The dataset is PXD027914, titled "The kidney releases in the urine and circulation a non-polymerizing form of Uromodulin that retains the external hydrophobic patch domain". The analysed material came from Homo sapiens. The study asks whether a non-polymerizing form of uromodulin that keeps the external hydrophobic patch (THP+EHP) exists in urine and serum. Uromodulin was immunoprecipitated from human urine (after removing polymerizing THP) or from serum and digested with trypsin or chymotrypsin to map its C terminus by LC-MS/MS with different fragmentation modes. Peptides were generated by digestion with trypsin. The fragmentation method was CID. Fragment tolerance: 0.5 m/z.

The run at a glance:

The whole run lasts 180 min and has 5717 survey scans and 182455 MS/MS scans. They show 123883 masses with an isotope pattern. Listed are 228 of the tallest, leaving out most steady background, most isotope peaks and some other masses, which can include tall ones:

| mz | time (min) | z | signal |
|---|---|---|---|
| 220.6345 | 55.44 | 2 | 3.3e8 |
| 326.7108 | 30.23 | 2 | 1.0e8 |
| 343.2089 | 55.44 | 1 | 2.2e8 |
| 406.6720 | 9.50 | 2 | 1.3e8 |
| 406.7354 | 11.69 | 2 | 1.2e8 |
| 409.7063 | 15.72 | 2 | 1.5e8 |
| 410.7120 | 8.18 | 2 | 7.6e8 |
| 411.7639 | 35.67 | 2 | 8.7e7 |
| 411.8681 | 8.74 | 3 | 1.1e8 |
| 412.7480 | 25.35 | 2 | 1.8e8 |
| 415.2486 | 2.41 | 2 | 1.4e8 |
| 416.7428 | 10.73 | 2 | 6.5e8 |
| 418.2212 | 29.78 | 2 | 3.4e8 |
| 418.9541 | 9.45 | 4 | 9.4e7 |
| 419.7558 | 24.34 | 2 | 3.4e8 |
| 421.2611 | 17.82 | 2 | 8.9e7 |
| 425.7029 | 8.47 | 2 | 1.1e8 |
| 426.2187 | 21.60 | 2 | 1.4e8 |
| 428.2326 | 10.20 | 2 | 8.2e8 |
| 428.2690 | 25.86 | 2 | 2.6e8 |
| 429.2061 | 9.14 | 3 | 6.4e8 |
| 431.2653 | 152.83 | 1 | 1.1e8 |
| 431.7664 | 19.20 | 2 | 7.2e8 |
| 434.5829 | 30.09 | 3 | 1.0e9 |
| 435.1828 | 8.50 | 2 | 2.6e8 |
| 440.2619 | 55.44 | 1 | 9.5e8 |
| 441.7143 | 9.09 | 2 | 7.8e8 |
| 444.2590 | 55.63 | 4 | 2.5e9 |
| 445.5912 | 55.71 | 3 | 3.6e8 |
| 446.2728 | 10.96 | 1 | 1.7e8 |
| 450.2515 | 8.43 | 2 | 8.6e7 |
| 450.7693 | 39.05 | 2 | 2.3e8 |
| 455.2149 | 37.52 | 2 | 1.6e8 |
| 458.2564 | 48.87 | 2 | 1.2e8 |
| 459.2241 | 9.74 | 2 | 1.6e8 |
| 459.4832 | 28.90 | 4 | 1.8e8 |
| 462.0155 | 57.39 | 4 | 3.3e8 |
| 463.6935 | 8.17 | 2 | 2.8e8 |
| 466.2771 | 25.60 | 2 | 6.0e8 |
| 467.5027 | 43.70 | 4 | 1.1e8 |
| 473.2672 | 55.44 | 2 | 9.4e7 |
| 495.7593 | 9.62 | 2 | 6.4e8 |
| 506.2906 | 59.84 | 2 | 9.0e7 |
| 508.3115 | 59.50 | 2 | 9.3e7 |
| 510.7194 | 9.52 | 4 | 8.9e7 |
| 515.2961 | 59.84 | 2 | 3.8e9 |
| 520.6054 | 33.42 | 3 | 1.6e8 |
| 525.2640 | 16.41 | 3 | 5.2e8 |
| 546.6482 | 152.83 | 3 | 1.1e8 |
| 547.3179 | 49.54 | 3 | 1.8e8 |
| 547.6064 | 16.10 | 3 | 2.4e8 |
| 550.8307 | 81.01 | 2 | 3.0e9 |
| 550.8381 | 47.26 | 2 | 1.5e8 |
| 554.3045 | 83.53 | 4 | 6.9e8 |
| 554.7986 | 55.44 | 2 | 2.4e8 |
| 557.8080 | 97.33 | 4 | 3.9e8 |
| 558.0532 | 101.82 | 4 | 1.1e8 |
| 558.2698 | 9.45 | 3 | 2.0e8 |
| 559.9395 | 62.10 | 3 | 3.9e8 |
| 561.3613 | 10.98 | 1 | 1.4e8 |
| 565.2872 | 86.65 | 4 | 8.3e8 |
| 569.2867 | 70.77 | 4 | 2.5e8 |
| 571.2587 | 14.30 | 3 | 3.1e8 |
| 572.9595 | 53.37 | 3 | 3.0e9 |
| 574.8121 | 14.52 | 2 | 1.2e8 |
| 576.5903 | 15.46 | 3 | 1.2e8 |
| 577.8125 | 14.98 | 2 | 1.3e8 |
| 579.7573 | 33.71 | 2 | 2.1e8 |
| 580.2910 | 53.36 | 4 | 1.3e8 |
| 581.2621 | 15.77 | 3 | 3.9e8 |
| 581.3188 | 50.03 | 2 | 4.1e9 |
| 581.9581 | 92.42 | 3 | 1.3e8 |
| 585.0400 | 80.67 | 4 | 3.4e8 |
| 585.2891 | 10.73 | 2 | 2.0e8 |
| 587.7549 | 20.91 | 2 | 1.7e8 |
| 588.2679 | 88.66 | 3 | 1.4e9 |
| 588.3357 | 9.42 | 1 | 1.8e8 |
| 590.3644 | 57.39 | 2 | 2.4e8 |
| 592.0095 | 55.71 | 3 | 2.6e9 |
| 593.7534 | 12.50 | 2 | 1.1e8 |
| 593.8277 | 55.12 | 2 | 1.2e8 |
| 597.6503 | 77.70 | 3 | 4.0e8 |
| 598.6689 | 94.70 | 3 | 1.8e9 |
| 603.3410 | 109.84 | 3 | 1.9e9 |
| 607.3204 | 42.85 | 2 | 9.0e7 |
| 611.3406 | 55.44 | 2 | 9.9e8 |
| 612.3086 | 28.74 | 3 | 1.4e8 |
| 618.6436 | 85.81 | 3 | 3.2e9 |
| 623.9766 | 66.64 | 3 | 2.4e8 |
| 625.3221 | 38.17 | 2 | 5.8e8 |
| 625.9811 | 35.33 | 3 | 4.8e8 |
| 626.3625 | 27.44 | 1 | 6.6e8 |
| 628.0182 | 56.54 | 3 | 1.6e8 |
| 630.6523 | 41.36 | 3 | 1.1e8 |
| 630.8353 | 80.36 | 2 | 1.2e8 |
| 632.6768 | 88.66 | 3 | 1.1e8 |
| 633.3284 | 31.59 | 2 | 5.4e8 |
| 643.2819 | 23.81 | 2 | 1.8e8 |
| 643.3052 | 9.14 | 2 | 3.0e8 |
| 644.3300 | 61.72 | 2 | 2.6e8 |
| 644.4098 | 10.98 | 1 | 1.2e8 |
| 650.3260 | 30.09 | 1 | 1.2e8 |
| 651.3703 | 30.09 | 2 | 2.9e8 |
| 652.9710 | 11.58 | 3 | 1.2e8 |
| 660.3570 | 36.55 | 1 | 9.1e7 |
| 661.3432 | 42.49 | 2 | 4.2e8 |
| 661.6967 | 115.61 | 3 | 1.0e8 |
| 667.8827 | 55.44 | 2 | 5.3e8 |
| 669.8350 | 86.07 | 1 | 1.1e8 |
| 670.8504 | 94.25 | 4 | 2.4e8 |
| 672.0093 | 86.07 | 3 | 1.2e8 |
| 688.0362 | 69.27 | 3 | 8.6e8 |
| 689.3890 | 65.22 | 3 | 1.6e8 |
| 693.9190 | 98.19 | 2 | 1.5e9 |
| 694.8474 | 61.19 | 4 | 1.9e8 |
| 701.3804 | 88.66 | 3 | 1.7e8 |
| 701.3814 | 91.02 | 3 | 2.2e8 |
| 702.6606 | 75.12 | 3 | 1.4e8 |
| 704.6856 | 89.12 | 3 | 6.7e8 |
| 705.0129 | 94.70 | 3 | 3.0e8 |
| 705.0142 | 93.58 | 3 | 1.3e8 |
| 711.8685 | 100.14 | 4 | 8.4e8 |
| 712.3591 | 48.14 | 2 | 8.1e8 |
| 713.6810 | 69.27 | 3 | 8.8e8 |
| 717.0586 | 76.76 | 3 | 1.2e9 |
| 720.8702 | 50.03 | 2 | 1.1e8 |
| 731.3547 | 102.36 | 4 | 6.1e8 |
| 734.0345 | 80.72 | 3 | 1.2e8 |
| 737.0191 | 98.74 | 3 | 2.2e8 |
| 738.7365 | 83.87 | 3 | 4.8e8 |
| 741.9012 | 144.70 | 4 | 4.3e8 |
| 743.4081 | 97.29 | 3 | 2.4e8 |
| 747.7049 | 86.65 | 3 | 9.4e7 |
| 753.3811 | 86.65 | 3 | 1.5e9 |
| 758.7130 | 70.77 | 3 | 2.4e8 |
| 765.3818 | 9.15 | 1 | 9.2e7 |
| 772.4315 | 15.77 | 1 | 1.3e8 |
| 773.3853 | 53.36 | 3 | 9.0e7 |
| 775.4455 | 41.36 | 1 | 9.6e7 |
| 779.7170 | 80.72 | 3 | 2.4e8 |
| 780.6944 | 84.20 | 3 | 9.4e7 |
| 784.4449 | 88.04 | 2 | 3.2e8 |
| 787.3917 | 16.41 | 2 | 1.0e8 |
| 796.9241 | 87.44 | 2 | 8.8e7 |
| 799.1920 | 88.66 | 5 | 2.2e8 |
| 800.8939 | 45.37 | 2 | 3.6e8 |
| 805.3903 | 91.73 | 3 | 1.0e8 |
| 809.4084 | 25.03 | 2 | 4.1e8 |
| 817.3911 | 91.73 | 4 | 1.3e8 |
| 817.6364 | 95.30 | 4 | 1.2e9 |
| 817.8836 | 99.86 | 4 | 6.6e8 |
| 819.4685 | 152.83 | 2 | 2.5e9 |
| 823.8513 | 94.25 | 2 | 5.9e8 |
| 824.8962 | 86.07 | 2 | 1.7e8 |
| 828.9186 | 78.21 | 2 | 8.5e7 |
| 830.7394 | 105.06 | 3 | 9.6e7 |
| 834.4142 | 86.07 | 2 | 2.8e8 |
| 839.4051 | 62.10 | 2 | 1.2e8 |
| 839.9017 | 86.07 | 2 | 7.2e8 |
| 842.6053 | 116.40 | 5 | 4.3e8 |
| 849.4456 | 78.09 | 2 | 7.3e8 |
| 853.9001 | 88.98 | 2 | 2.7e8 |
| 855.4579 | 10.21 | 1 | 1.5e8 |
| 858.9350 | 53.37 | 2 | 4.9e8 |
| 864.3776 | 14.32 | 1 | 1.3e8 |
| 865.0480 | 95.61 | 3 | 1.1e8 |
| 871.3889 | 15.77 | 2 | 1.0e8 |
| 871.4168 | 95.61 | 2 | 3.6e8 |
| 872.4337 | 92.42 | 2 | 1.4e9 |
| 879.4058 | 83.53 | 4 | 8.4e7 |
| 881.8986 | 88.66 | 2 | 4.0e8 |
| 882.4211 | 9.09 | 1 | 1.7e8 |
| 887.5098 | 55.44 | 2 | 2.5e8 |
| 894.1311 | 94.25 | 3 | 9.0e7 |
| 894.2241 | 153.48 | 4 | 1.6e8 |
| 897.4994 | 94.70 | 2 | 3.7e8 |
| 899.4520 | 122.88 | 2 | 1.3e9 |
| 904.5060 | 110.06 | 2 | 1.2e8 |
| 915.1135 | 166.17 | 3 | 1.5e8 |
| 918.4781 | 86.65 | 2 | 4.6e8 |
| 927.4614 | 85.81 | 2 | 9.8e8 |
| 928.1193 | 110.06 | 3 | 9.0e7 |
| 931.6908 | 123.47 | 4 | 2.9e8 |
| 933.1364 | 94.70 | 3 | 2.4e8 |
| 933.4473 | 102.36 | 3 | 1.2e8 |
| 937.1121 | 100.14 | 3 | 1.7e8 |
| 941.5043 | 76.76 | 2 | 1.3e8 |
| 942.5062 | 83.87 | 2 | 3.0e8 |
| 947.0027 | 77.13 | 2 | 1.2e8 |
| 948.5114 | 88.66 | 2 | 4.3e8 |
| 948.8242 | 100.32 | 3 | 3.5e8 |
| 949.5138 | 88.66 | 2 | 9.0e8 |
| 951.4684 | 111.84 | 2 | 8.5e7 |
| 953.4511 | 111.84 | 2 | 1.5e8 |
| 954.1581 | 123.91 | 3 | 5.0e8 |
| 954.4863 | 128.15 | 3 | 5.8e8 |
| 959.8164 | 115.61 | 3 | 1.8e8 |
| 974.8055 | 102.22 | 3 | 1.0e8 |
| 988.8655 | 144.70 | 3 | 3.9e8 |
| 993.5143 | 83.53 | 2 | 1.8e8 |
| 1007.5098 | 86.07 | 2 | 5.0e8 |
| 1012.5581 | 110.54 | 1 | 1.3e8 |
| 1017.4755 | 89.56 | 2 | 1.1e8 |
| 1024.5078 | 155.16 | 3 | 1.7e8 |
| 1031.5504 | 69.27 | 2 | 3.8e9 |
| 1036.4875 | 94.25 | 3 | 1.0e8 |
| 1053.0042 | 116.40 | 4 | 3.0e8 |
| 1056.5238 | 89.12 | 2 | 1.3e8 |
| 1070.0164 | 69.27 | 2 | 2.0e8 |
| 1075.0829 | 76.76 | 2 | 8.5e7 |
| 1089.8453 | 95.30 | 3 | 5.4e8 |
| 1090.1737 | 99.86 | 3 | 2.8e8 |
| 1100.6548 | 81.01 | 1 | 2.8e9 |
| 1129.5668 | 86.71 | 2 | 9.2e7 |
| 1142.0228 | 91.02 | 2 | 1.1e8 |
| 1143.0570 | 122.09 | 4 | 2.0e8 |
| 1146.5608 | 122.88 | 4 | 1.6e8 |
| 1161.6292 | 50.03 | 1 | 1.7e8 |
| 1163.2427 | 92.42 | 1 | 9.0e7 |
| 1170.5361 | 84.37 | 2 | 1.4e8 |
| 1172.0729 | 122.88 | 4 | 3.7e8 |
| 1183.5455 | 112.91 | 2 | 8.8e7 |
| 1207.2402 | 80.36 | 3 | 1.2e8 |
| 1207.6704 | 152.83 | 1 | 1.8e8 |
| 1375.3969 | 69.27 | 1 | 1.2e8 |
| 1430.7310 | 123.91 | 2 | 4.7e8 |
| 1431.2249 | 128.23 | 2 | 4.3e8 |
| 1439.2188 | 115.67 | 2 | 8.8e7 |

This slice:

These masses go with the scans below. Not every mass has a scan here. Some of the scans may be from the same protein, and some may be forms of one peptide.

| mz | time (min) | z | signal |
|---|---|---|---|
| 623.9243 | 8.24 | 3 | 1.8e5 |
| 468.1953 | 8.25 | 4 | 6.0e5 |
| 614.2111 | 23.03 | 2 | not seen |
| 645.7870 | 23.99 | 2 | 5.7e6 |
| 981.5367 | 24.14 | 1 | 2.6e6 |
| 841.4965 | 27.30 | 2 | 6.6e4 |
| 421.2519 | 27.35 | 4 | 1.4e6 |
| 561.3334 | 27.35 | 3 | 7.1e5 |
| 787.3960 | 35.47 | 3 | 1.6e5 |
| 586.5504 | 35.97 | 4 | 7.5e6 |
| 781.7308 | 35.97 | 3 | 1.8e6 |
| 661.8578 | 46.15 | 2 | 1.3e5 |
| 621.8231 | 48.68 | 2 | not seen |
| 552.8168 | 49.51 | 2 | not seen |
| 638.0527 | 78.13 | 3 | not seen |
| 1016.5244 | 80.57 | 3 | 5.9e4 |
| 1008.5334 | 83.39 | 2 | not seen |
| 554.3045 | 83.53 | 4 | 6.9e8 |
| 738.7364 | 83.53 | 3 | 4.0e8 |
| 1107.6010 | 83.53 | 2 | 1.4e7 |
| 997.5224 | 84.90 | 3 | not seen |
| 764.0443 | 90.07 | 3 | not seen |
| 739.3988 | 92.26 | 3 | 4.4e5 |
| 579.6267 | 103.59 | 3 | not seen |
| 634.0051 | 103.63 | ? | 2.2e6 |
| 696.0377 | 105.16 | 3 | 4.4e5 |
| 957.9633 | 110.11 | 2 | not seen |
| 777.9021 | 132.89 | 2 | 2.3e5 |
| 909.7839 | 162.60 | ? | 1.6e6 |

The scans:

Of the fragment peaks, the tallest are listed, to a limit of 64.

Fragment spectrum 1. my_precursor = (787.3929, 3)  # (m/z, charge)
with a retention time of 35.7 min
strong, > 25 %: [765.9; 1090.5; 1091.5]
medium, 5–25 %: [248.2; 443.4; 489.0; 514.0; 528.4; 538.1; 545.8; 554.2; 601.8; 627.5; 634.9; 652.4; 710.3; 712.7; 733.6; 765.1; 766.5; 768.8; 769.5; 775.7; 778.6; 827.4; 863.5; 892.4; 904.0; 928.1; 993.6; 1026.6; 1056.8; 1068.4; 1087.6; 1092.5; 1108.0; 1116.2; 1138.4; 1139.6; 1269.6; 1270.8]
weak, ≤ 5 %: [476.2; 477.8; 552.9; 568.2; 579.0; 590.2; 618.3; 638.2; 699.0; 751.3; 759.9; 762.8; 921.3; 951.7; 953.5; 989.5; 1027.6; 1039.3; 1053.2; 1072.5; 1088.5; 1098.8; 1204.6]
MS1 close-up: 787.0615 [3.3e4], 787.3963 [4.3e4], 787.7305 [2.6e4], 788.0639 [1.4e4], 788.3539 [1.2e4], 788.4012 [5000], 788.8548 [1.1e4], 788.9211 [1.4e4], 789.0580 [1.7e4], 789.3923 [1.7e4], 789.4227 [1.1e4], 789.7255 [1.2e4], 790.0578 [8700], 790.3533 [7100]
Putative IDs:
* GQPREPQVYTLPPSREEM(ox)TK as its M+1 isotope | moderate, 80%
Protein: Immunoglobulin heavy constant gamma 2 (IGHG2, P01859) (or a close relative), if the peptide is right
Fragment ions:
m/z 248.2: y_2
m/z 993.6: y_8
m/z 1090.5: y_9
m/z 545.8: y_9(2+)
m/z 1039.3: y_17(2+)
m/z 1087.6: y_18(2+)
m/z 568.2: b_5
m/z 892.4: b_8
m/z 528.4: b_9(2+)
m/z 579.0: b_10(2+)
m/z 1269.6: b_11
m/z 1056.8: b_18(2+)
m/z 1072.5: y_9-18
m/z 775.7: b_14(2+) or y_13-17(2+)
m/z 1091.5: y_9 isotope

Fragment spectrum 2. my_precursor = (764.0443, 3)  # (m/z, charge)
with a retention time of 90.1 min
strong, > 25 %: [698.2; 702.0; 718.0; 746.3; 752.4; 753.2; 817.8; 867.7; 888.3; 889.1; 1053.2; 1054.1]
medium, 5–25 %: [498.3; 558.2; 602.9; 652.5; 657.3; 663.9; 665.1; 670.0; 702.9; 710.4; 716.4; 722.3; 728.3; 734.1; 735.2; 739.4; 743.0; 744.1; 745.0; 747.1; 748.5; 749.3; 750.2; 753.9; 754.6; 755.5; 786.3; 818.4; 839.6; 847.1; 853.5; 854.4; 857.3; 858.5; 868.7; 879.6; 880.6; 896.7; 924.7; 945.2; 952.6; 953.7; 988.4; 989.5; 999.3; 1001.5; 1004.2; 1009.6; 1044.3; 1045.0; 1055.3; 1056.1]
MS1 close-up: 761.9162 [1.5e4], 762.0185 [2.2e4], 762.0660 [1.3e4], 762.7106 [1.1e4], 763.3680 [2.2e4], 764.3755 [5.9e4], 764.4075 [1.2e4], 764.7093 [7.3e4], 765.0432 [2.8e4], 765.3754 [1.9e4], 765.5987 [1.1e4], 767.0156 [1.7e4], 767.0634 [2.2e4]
Putative IDs: none found

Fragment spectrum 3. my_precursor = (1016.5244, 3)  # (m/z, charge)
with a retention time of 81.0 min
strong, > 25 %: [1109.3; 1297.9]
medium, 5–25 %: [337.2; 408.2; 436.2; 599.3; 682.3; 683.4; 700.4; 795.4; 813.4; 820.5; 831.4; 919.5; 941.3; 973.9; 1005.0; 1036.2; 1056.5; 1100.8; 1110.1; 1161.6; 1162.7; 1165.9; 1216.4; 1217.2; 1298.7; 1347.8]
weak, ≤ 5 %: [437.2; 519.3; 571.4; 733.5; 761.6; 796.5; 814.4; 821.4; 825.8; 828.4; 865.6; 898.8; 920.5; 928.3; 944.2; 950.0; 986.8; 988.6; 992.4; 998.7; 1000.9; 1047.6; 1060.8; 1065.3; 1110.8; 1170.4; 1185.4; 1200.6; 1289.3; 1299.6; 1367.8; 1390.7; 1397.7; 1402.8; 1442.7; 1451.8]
Putative IDs:
* EPQVYTLPPSREEMTKNQVSLTC(cam)LVK | very high, 99%
Protein: Immunoglobulin heavy constant gamma 2 (IGHG2, P01859) (or a close relative)
Fragment ions:
m/z 519.3: y_4
m/z 733.5: y_6
m/z 820.5: y_7
m/z 919.5: y_8
m/z 1047.6: y_9
m/z 1161.6: y_10
m/z 1390.7: y_12
m/z 761.6: y_13(2+)
m/z 1060.8: y_18(2+)
m/z 1109.3: y_19(2+)
m/z 1165.9: y_20(2+)
m/z 1216.4: y_21(2+)
m/z 1297.9: y_22(2+)
m/z 973.9: y_25(3+)
m/z 831.4: b_7
m/z 1397.7: b_12
m/z 944.2: b_16(2+)
m/z 1000.9: b_17(2+)
m/z 1065.3: b_18(2+)
m/z 337.2: b_3-18
m/z 436.2: b_4-18
m/z 599.3: b_5-18
m/z 700.4: b_6-18
m/z 813.4: b_7-18
m/z 821.4: y_7 isotope
m/z 920.5: y_8 isotope
m/z 1162.7: y_10 isotope

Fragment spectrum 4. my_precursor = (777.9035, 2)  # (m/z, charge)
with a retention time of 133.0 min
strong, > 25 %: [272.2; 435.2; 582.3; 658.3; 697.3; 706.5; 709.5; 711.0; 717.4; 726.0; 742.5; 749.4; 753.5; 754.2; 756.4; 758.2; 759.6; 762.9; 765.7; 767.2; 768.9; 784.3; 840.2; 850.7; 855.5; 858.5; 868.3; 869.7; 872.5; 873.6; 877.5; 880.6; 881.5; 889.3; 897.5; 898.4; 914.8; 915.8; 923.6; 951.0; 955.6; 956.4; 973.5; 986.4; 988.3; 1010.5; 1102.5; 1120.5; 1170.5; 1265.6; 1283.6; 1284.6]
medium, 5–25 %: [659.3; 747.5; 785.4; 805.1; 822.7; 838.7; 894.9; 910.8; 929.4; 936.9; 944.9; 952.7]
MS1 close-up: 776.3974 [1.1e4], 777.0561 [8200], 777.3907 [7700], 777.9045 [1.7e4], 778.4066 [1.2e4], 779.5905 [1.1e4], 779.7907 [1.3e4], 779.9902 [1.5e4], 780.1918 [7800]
Putative IDs:
* ATLVC(cam)LISDFYPR | very high, 99%
Fragment ions:
m/z 272.2: y_2
m/z 435.2: y_3
m/z 582.3: y_4
m/z 697.3: y_5
m/z 784.3: y_6
m/z 897.5: y_7
m/z 1010.5: y_8
m/z 1170.5: y_9
m/z 742.5: y_12(2+)
m/z 658.3: b_6
m/z 858.5: b_8
m/z 973.5: b_9
m/z 1120.5: b_10
m/z 1283.6: b_11
m/z 753.5: b_7-18
m/z 1102.5: b_10-18
m/z 1265.6: b_11-18
m/z 768.9: precursor-18(2+)
m/z 659.3: b_6 isotope
m/z 785.4: y_6 isotope
m/z 898.4: y_7 isotope
m/z 1284.6: b_11 isotope

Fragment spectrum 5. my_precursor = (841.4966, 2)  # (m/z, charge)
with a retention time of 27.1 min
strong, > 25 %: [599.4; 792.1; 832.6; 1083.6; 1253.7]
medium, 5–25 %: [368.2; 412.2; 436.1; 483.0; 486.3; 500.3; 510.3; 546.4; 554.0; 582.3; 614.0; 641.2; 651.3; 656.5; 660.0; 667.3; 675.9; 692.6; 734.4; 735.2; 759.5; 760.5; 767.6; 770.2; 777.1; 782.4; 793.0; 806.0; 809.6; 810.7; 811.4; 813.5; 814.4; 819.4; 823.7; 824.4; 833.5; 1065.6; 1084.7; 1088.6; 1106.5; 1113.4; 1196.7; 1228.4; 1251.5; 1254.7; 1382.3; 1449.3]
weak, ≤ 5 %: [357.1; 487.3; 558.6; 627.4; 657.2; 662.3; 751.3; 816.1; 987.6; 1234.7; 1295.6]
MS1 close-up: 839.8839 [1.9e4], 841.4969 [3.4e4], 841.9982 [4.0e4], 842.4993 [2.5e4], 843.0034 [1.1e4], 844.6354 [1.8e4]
Putative IDs:
* VSNKGLPAPIEKTISK | high, 90%
Protein: Immunoglobulin heavy constant gamma 2 (IGHG2, P01859)
Fragment ions:
m/z 1083.6: y_10
m/z 1196.7: y_11
m/z 1253.7: y_12
m/z 627.4: y_12(2+)
m/z 792.1: y_15(2+)
m/z 486.3: b_5
m/z 599.4: b_6
m/z 767.6: b_8
m/z 1106.5: b_11
m/z 1234.7: b_12
m/z 1065.6: y_10-18
m/z 412.2: b_4-17
m/z 582.3: b_6-17
m/z 1088.6: b_11-18
m/z 832.6: precursor-18(2+)
m/z 1084.7: y_10 isotope
m/z 1254.7: y_12 isotope

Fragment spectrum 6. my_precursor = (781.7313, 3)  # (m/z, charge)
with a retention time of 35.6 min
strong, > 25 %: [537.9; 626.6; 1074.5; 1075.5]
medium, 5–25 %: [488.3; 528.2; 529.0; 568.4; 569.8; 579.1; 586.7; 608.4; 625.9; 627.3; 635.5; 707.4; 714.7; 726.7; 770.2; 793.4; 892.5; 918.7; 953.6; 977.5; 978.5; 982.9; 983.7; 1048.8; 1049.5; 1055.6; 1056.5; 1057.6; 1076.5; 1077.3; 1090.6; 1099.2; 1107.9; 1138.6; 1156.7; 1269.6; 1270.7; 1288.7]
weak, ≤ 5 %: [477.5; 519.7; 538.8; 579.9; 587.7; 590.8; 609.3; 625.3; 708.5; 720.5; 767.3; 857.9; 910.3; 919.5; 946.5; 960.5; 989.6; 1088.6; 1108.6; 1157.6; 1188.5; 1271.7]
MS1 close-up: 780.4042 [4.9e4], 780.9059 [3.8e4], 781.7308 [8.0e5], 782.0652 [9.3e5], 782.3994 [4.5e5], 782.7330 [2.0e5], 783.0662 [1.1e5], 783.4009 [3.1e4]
Putative IDs:
* GQPREPQVYTLPPSREEMTK | very high, 99%
Protein: Immunoglobulin heavy constant gamma 2 (IGHG2, P01859) (or a close relative)
Fragment ions:
m/z 977.5: y_8
m/z 1074.5: y_9
m/z 537.9: y_9(2+)
m/z 1288.7: y_11
m/z 568.4: b_5
m/z 892.5: b_8
m/z 1055.6: b_9
m/z 1156.7: b_10
m/z 579.1: b_10(2+)
m/z 1269.6: b_11
m/z 635.5: b_11(2+)
m/z 918.7: b_16(2+)
m/z 982.9: b_17(2+)
m/z 1048.8: b_18(2+)
m/z 1099.2: b_19(2+)
m/z 960.5: y_8-17
m/z 1056.5: y_9-18
m/z 1138.6: b_10-18
m/z 626.6: b_11-18(2+)
m/z 569.8: b_10-18(2+) or b_15(3+)
m/z 978.5: y_8 isotope
m/z 1075.5: y_9 isotope
m/z 1157.6: b_10 isotope
m/z 1270.7: b_11 isotope

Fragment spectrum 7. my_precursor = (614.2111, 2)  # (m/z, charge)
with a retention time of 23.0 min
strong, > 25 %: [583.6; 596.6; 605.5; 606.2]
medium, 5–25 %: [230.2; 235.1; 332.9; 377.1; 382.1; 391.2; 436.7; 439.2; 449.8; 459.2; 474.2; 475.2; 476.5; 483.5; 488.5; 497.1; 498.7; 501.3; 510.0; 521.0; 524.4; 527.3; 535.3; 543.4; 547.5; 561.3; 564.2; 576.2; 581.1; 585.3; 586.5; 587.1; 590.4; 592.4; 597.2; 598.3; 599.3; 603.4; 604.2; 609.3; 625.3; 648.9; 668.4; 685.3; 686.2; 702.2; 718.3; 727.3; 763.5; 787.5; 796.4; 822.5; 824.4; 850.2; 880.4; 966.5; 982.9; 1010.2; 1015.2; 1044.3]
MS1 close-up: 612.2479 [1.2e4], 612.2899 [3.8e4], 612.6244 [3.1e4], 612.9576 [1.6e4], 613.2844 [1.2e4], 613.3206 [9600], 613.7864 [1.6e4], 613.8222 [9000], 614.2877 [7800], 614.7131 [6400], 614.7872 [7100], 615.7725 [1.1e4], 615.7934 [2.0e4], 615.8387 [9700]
Putative IDs: unidentified

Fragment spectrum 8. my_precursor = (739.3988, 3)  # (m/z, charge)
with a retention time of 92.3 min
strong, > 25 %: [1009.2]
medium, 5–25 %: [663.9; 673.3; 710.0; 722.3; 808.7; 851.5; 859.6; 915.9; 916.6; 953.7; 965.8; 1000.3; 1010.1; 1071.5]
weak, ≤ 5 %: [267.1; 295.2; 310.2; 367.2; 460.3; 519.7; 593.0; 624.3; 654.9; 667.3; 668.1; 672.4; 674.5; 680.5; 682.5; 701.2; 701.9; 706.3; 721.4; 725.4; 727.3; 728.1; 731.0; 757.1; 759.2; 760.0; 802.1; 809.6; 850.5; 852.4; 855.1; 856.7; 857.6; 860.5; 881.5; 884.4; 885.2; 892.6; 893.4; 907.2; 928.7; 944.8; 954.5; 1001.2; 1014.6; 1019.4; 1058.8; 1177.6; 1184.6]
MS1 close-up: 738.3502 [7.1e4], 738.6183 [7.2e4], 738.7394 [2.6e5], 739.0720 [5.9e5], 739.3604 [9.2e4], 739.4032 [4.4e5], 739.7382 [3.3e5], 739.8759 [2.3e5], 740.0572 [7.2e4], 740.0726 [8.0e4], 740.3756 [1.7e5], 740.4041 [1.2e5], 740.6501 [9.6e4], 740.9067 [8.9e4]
Putative IDs:
* VVSVLTVVHQDWLN(deam)GKEYK as its M+1 isotope | high, 90%
Protein: Immunoglobulin heavy constant gamma 2 (IGHG2, P01859)
Fragment ions:
m/z 310.2: y_2
m/z 624.3: y_5
m/z 710.0: y_11(2+)
m/z 859.6: y_14(2+)
m/z 915.9: y_15(2+)
m/z 965.8: y_16(2+)
m/z 1009.2: y_17(2+)
m/z 1058.8: y_18(2+)
m/z 1177.6: b_11
m/z 682.5: b_12(2+)
m/z 953.7: b_17(2+)
m/z 721.4: y_6-18
m/z 722.3: y_6-17
m/z 367.2: b_4-18
m/z 680.5: b_7-18
m/z 673.3: y_17(3+) or b_12-18(2+)
m/z 1000.3: y_17-18(2+) or y_17-17(2+)

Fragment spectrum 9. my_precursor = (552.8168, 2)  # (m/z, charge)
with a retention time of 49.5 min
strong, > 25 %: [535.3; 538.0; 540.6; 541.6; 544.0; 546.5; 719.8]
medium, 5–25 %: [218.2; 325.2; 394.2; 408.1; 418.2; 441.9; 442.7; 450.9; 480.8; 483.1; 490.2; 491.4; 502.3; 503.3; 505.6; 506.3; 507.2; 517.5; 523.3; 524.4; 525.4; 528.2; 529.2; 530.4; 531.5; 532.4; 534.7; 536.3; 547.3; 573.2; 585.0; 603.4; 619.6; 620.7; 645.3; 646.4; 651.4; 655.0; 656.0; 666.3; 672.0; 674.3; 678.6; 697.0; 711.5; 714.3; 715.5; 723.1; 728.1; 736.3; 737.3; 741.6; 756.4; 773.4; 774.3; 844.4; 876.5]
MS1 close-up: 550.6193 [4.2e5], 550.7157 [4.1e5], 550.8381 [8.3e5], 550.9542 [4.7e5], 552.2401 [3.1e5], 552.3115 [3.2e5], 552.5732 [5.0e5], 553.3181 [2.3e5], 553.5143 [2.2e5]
Putative IDs: none found

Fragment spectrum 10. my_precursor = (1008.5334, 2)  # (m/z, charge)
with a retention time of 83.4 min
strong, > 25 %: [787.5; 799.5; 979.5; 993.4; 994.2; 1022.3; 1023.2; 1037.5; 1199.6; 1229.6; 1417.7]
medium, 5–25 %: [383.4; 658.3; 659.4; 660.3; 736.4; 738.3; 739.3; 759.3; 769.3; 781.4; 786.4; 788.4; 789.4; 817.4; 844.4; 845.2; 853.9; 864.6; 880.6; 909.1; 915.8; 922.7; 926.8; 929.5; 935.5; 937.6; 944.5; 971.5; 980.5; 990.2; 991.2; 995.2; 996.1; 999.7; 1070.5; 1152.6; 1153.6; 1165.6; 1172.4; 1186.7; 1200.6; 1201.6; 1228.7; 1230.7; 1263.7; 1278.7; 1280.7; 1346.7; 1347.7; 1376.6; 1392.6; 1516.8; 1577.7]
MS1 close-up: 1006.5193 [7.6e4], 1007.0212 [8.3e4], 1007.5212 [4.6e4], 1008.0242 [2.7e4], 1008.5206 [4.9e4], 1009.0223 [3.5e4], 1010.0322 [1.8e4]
Putative IDs:
* SVLTVVHQDWLNGKEYK | very high, 99%
Protein: Immunoglobulin heavy constant gamma 2 (IGHG2, P01859)
Fragment ions:
m/z 738.3: y_6
m/z 1037.5: y_8
m/z 1152.6: y_9
m/z 1280.7: y_10
m/z 1417.7: y_11
m/z 1516.8: y_12
m/z 736.4: b_7
m/z 864.6: b_8
m/z 979.5: b_9
m/z 1165.6: b_10
m/z 1278.7: b_11
m/z 1392.6: b_12
m/z 1577.7: b_14
m/z 853.9: b_15(2+)
m/z 935.5: b_16(2+)
m/z 999.7: precursor-18(2+)
m/z 980.5: b_9 isotope
m/z 1153.6: y_9 isotope

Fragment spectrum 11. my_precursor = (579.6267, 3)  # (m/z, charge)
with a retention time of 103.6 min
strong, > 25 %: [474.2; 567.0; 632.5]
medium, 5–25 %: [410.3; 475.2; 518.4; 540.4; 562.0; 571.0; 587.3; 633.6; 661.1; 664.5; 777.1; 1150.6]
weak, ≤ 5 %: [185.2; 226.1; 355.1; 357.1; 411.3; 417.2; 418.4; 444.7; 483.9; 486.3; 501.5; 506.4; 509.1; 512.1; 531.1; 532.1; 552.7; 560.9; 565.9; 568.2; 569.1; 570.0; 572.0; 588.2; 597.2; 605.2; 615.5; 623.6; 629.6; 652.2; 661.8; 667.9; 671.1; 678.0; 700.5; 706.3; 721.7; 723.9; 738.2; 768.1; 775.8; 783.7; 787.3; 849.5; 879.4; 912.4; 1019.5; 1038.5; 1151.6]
Putative IDs:
* ALPQPQN(deam)VTSLLGC(cam)TH | moderate, 70%
* ALPQPQ(deam)NVTSLLGC(cam)TH | very low, 25%
Protein: Hemopexin (HPX, P02790)
Fragment ions for the first candidate:
m/z 417.2: y_3
m/z 474.2: y_4
m/z 587.3: y_5
m/z 700.5: y_6
m/z 787.3: y_7
m/z 444.7: y_8(2+)
m/z 664.5: y_12(2+)
m/z 777.1: y_14(2+)
m/z 185.2: b_2
m/z 410.3: b_4
m/z 849.5: b_8
m/z 1150.6: b_11
m/z 632.5: b_12(2+)
m/z 567.0: b_11-18(2+)
m/z 411.3: b_4 isotope
m/z 475.2: y_4 isotope
m/z 588.2: y_5 isotope
m/z 1151.6: b_11 isotope

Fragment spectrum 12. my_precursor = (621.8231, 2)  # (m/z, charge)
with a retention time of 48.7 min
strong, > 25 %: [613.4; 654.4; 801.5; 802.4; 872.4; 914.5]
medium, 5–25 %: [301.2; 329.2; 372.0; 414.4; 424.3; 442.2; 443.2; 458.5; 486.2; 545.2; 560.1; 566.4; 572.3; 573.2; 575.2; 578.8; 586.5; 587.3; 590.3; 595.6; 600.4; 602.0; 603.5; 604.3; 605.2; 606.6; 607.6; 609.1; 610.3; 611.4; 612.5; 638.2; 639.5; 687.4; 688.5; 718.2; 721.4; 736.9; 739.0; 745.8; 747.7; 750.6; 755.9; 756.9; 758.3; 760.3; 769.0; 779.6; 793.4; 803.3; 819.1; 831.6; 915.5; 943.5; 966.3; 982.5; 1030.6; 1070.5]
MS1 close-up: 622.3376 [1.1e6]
Putative IDs:
* ATGVLYDYVNK | high, 90%
Protein: Apolipoprotein B-100 (APOB, P04114)
Fragment ions:
m/z 638.2: y_5
m/z 801.5: y_6
m/z 914.5: y_7
m/z 1070.5: y_9
m/z 586.5: y_10(2+)
m/z 329.2: b_4
m/z 442.2: b_5
m/z 605.2: b_6
m/z 982.5: b_9
m/z 301.2: a_4
m/z 802.4: y_6 isotope
m/z 915.5: y_7 isotope

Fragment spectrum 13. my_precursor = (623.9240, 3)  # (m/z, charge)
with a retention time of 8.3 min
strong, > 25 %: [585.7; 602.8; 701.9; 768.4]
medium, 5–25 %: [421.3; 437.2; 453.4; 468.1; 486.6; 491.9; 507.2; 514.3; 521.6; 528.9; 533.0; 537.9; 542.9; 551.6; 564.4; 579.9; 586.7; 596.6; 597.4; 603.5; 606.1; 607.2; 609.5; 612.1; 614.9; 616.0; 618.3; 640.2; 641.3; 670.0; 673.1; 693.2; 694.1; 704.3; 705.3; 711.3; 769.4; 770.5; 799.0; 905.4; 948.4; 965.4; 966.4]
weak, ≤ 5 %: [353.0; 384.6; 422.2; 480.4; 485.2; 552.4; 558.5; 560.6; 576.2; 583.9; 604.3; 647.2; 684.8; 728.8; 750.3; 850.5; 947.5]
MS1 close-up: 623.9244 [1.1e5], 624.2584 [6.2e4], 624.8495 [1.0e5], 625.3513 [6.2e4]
Putative IDs:
* N(deam)GTGHGN(deam)STHHGPEYM(ox)R | high, 95%
Protein: Hemopexin (HPX, P02790)
Fragment ions:
m/z 485.2: y_3
m/z 711.3: y_5
m/z 768.4: y_6
m/z 905.4: y_7
m/z 453.4: y_7(2+)
m/z 616.0: y_10(2+)
m/z 701.9: y_12(2+)
m/z 770.5: y_13(2+)
m/z 799.0: y_14(2+)
m/z 533.0: y_14(3+)
m/z 585.7: y_16(3+)
m/z 468.1: b_5
m/z 640.2: b_7
m/z 965.4: b_10
m/z 551.6: b_11(2+)
m/z 750.3: y_6-18
m/z 507.2: b_6-18
m/z 948.4: b_10-17
m/z 542.9: b_11-18(2+)
m/z 618.3: precursor-18(3+)
m/z 641.3: b_7 isotope
m/z 769.4: y_6 isotope
m/z 966.4: b_10 isotope

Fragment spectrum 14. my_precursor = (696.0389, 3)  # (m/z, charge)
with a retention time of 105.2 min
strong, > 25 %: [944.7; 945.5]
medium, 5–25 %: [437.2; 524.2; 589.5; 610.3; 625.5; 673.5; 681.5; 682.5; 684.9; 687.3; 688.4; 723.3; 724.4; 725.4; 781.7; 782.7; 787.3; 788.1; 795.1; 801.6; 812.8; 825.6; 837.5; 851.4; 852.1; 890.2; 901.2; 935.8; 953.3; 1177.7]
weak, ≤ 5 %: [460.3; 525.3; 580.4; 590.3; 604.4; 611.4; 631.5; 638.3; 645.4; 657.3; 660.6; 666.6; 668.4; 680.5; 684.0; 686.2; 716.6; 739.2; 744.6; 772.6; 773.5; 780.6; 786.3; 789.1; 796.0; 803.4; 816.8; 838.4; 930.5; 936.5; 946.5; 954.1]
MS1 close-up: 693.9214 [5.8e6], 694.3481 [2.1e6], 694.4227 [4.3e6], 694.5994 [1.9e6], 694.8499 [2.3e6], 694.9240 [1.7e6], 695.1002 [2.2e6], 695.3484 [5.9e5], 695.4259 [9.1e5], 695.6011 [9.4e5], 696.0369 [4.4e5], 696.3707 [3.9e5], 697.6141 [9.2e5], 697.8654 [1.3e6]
Putative IDs:
* VVSVLTVVHQDWLNGKEY | very high, 99%
Protein: Immunoglobulin heavy constant gamma 2 (IGHG2, P01859)
Fragment ions:
m/z 610.3: y_5
m/z 723.3: y_6
m/z 645.4: y_10(2+)
m/z 795.1: y_13(2+)
m/z 851.4: y_14(2+)
m/z 944.7: y_16(2+)
m/z 1177.7: b_11
m/z 589.5: b_11(2+)
m/z 682.5: b_12(2+)
m/z 953.3: b_17(2+)
m/z 787.3: b_14-18(2+) or b_14-17(2+)
m/z 611.4: y_5 isotope

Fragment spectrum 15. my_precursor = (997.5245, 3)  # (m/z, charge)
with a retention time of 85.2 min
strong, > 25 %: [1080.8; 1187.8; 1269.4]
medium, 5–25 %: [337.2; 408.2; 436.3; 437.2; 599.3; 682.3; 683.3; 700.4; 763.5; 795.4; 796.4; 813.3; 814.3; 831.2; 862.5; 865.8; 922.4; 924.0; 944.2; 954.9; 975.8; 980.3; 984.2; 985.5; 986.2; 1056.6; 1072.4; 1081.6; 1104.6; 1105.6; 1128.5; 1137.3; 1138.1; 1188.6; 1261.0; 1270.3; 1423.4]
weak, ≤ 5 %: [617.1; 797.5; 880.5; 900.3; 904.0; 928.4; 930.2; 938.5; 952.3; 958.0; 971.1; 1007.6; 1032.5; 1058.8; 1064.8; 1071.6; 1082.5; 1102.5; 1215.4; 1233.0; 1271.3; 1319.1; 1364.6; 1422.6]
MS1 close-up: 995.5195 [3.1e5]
Relative to scan 3, this peptide measures about 57.00 Da lighter. The peaks in common include scan 3's b_16(2+). Shifted by that mass, divided by the ion's charge: scan 3's y_7 to 763.5, y_8 to 862.5, y_10 to 1104.6, y_19(2+) to 1080.8, y_20(2+) to 1137.3.
Putative IDs:
* EPQVYTLPPSREEMTKNQVSLTCLVK | high, 90%
Protein: Immunoglobulin heavy constant gamma 2 (IGHG2, P01859) (or a close relative)
Fragment ions:
m/z 763.5: y_7
m/z 862.5: y_8
m/z 1104.6: y_10
m/z 1080.8: y_19(2+)
m/z 1137.3: y_20(2+)
m/z 1187.8: y_21(2+)
m/z 1269.4: y_22(2+)
m/z 922.4: y_24(3+)
m/z 954.9: y_25(3+)
m/z 928.4: b_8
m/z 944.2: b_16(2+)
m/z 337.2: b_3-18
m/z 436.3: b_4-18
m/z 599.3: b_5-18
m/z 700.4: b_6-18
m/z 813.3: b_7-18
m/z 1007.6: b_9-18
m/z 1105.6: y_10 isotope

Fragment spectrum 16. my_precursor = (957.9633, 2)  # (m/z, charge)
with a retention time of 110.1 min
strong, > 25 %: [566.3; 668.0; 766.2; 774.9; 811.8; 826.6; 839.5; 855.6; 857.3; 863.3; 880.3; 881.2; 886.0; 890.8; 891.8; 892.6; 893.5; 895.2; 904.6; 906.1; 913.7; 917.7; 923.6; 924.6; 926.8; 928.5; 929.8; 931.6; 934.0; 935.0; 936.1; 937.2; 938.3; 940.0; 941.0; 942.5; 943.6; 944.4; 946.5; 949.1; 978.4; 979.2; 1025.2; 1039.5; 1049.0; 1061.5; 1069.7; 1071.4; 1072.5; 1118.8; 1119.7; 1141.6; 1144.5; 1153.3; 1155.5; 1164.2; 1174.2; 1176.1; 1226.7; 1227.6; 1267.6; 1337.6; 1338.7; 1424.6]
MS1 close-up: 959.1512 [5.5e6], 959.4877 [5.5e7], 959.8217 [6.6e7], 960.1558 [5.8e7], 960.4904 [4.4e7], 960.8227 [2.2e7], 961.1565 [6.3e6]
Putative IDs:
* FEVDSPVYN(deam)ATWSASLK | low, 55%
Protein: Apolipoprotein B-100 (APOB, P04114), if the peptide is right
Fragment ions:
m/z 863.3: y_8
m/z 978.4: y_9
m/z 1141.6: y_10
m/z 1337.6: y_12
m/z 1424.6: y_13
m/z 949.1: precursor-18(2+)
m/z 979.2: y_9 isotope
m/z 1338.7: y_12 isotope

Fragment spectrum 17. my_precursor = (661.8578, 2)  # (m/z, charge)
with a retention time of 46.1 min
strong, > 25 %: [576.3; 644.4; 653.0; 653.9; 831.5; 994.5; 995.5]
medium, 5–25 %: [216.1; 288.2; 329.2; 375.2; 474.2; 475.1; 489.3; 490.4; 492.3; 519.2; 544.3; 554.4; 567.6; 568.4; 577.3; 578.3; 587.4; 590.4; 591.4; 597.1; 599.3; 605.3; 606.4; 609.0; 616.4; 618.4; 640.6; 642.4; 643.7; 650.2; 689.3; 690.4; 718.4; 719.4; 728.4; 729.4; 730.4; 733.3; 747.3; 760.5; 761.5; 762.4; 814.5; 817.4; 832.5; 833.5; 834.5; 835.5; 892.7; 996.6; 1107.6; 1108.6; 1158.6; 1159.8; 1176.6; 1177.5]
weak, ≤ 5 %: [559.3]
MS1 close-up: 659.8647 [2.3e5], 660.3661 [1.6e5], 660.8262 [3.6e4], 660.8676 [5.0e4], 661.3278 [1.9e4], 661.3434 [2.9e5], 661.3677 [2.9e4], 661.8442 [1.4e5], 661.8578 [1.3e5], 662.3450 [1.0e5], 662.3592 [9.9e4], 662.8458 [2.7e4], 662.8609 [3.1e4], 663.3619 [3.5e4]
Putative IDs:
* NTLYLQTNSLR | very high, 99%
Protein: Probable non-functional immunoglobulin heavy variable 3-35 (IGHV3-35, A0A0C4DH35)
Fragment ions:
m/z 288.2: y_2
m/z 375.2: y_3
m/z 489.3: y_4
m/z 590.4: y_5
m/z 718.4: y_6
m/z 831.5: y_7
m/z 994.5: y_8
m/z 1107.6: y_9
m/z 554.4: y_9(2+)
m/z 216.1: b_2
m/z 329.2: b_3
m/z 492.3: b_4
m/z 605.3: b_5
m/z 733.3: b_6
m/z 834.5: b_7
m/z 814.5: y_7-17
m/z 474.2: b_4-18
m/z 587.4: b_5-18
m/z 817.4: b_7-17
m/z 653.0: precursor-18(2+)
m/z 606.4: b_5 isotope
m/z 719.4: y_6 isotope
m/z 832.5: y_7 isotope

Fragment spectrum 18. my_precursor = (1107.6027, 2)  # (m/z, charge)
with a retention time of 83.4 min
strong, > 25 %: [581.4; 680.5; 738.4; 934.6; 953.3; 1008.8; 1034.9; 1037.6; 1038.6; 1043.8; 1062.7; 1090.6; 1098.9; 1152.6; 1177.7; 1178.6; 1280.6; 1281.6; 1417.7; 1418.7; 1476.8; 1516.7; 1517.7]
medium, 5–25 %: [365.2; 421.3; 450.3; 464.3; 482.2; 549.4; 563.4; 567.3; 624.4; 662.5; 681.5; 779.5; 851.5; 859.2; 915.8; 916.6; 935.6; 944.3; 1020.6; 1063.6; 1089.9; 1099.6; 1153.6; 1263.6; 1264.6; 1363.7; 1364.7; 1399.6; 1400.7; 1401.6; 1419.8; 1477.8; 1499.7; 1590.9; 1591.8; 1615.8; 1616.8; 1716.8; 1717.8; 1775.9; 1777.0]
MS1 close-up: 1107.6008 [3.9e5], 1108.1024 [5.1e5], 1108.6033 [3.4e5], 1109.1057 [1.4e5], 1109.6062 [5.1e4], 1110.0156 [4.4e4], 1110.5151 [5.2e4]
Relative to scan 14, this peptide measures about 128.10 Da heavier. The peaks in common include scan 14's b_11 and b_17(2+). Shifted by that mass, divided by the ion's charge: that scan's y_5 to 738.4 (y_6 here), y_6 to 851.5 (y_7 here), y_13(2+) to 859.2 (y_14(2+) here), y_14(2+) to 915.8 (y_15(2+) here), y_16(2+) to 1008.8 (y_17(2+) here).
Putative IDs:
* VVSVLTVVHQDWLNGKEYK | very high, 99%
Protein: Immunoglobulin heavy constant gamma 2 (IGHG2, P01859)
Fragment ions:
m/z 567.3: y_4
m/z 624.4: y_5
m/z 738.4: y_6
m/z 851.5: y_7
m/z 1037.6: y_8
m/z 1152.6: y_9
m/z 1280.6: y_10
m/z 1417.7: y_11
m/z 1516.7: y_12
m/z 1615.8: y_13
m/z 1716.8: y_14
m/z 859.2: y_14(2+)
m/z 915.8: y_15(2+)
m/z 1008.8: y_17(2+)
m/z 934.6: b_9
m/z 1062.7: b_10
m/z 1177.7: b_11
m/z 1363.7: b_12
m/z 1476.8: b_13
m/z 1590.9: b_14
m/z 1775.9: b_16
m/z 953.3: b_17(2+)
m/z 421.3: y_3-18
m/z 1263.6: y_10-17
m/z 1399.6: y_11-18
m/z 1400.7: y_11-17
m/z 1499.7: y_12-17
m/z 581.4: b_6-18
m/z 680.5: b_7-18
m/z 779.5: b_8-18
m/z 1098.9: precursor-18(2+)
m/z 681.5: b_7-18 isotope
m/z 935.6: b_9 isotope
m/z 1038.6: y_8 isotope
m/z 1063.6: b_10 isotope
m/z 1153.6: y_9 isotope
m/z 1178.6: b_11 isotope
m/z 1264.6: y_10-17 isotope
m/z 1281.6: y_10 isotope
m/z 1364.7: b_12 isotope
m/z 1401.6: y_11-17 isotope
m/z 1418.7: y_11 isotope
m/z 1477.8: b_13 isotope
m/z 1517.7: y_12 isotope
m/z 1591.8: b_14 isotope
m/z 1616.8: y_13 isotope

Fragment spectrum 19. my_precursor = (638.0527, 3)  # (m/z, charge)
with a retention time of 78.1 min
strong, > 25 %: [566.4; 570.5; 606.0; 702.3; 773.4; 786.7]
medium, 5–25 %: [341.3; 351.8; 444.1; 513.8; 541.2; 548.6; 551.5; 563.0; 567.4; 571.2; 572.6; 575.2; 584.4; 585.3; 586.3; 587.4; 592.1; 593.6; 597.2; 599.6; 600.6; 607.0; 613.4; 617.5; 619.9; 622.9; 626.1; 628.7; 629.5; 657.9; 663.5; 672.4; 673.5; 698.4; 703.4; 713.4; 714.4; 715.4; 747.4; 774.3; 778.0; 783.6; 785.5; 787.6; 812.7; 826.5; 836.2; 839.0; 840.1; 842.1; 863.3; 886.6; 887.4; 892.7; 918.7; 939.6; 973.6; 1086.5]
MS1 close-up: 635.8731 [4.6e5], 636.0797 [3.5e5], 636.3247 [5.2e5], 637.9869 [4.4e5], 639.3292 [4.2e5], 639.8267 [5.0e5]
Putative IDs:
* NLVRLTLESNATLKALR | high, 95%
Protein: Dynein regulatory complex subunit 2 (CCDC65, Q8IXS2)
Fragment ions:
m/z 886.6: y_8
m/z 973.6: y_9
m/z 939.6: b_8
m/z 513.8: b_9(2+)
m/z 570.5: b_10(2+)
m/z 606.0: b_11(2+)
m/z 713.4: b_13(2+)
m/z 341.3: y_3-18
m/z 599.6: y_11-18(2+)
m/z 887.4: y_8 isotope

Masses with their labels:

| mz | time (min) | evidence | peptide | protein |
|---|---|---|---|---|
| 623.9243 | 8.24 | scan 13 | N(deam)GTGHGN(deam)STHHGPEYM(ox)R | HPX |
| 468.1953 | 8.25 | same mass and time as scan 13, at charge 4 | N(deam)GTGHGN(deam)STHHGPEYM(ox)R | HPX |
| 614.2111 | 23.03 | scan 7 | unknown | - |
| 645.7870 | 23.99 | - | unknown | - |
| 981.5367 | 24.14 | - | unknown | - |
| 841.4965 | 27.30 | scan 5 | VSNKGLPAPIEKTISK | IGHG2 |
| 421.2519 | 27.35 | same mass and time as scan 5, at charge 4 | VSNKGLPAPIEKTISK | IGHG2 |
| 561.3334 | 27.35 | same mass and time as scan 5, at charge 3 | VSNKGLPAPIEKTISK | IGHG2 |
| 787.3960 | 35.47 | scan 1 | GQPREPQVYTLPPSREEM(ox)TK as its M+1 isotope (uncertain) | IGHG2 (or a close relative), if the peptide is right |
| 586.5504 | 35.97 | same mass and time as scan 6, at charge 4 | GQPREPQVYTLPPSREEMTK | IGHG2 (or a close relative) |
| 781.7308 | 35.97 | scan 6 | GQPREPQVYTLPPSREEMTK | IGHG2 (or a close relative) |
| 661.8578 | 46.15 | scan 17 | NTLYLQTNSLR | IGHV3-35 |
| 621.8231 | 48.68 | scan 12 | ATGVLYDYVNK | APOB |
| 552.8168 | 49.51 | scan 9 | unknown | - |
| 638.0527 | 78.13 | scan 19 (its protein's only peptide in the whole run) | NLVRLTLESNATLKALR | CCDC65 (rests on one peptide) |
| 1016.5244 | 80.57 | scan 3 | EPQVYTLPPSREEMTKNQVSLTC(cam)LVK | IGHG2 (or a close relative) |
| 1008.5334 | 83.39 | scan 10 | SVLTVVHQDWLNGKEYK | IGHG2 |
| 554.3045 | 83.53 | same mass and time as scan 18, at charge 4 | VVSVLTVVHQDWLNGKEYK | IGHG2 |
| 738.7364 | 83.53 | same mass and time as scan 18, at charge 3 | VVSVLTVVHQDWLNGKEYK | IGHG2 |
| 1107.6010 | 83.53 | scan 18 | VVSVLTVVHQDWLNGKEYK | IGHG2 |
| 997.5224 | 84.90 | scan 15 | EPQVYTLPPSREEMTKNQVSLTCLVK | IGHG2 (or a close relative) |
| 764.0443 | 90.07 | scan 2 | unknown | - |
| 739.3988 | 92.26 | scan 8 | VVSVLTVVHQDWLN(deam)GKEYK as its M+1 isotope | IGHG2 |
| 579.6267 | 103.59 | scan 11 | ALPQPQN(deam)VTSLLGC(cam)TH (site uncertain) | HPX |
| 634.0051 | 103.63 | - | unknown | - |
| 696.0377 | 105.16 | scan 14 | VVSVLTVVHQDWLNGKEY | IGHG2 |
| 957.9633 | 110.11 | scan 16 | FEVDSPVYN(deam)ATWSASLK (uncertain) | APOB, if the peptide is right |
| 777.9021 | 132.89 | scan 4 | ATLVC(cam)LISDFYPR | - |
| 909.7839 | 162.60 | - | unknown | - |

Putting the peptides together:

- Scans 3, 5, 6, 8, 10, 14, 15 and 18: 6 peptides of Immunoglobulin heavy constant gamma 2 (IGHG2, P01859). These scans cover residues 181-199, 202-217 and 220-249 of its 395 residues. 2 of the peptides could also come from a close relative. Scan 1 may belong here too.
- Scans 11 and 13: 2 peptides of Hemopexin (HPX, P02790). These scans cover residues 240-256 and 447-462 of its 462 residues.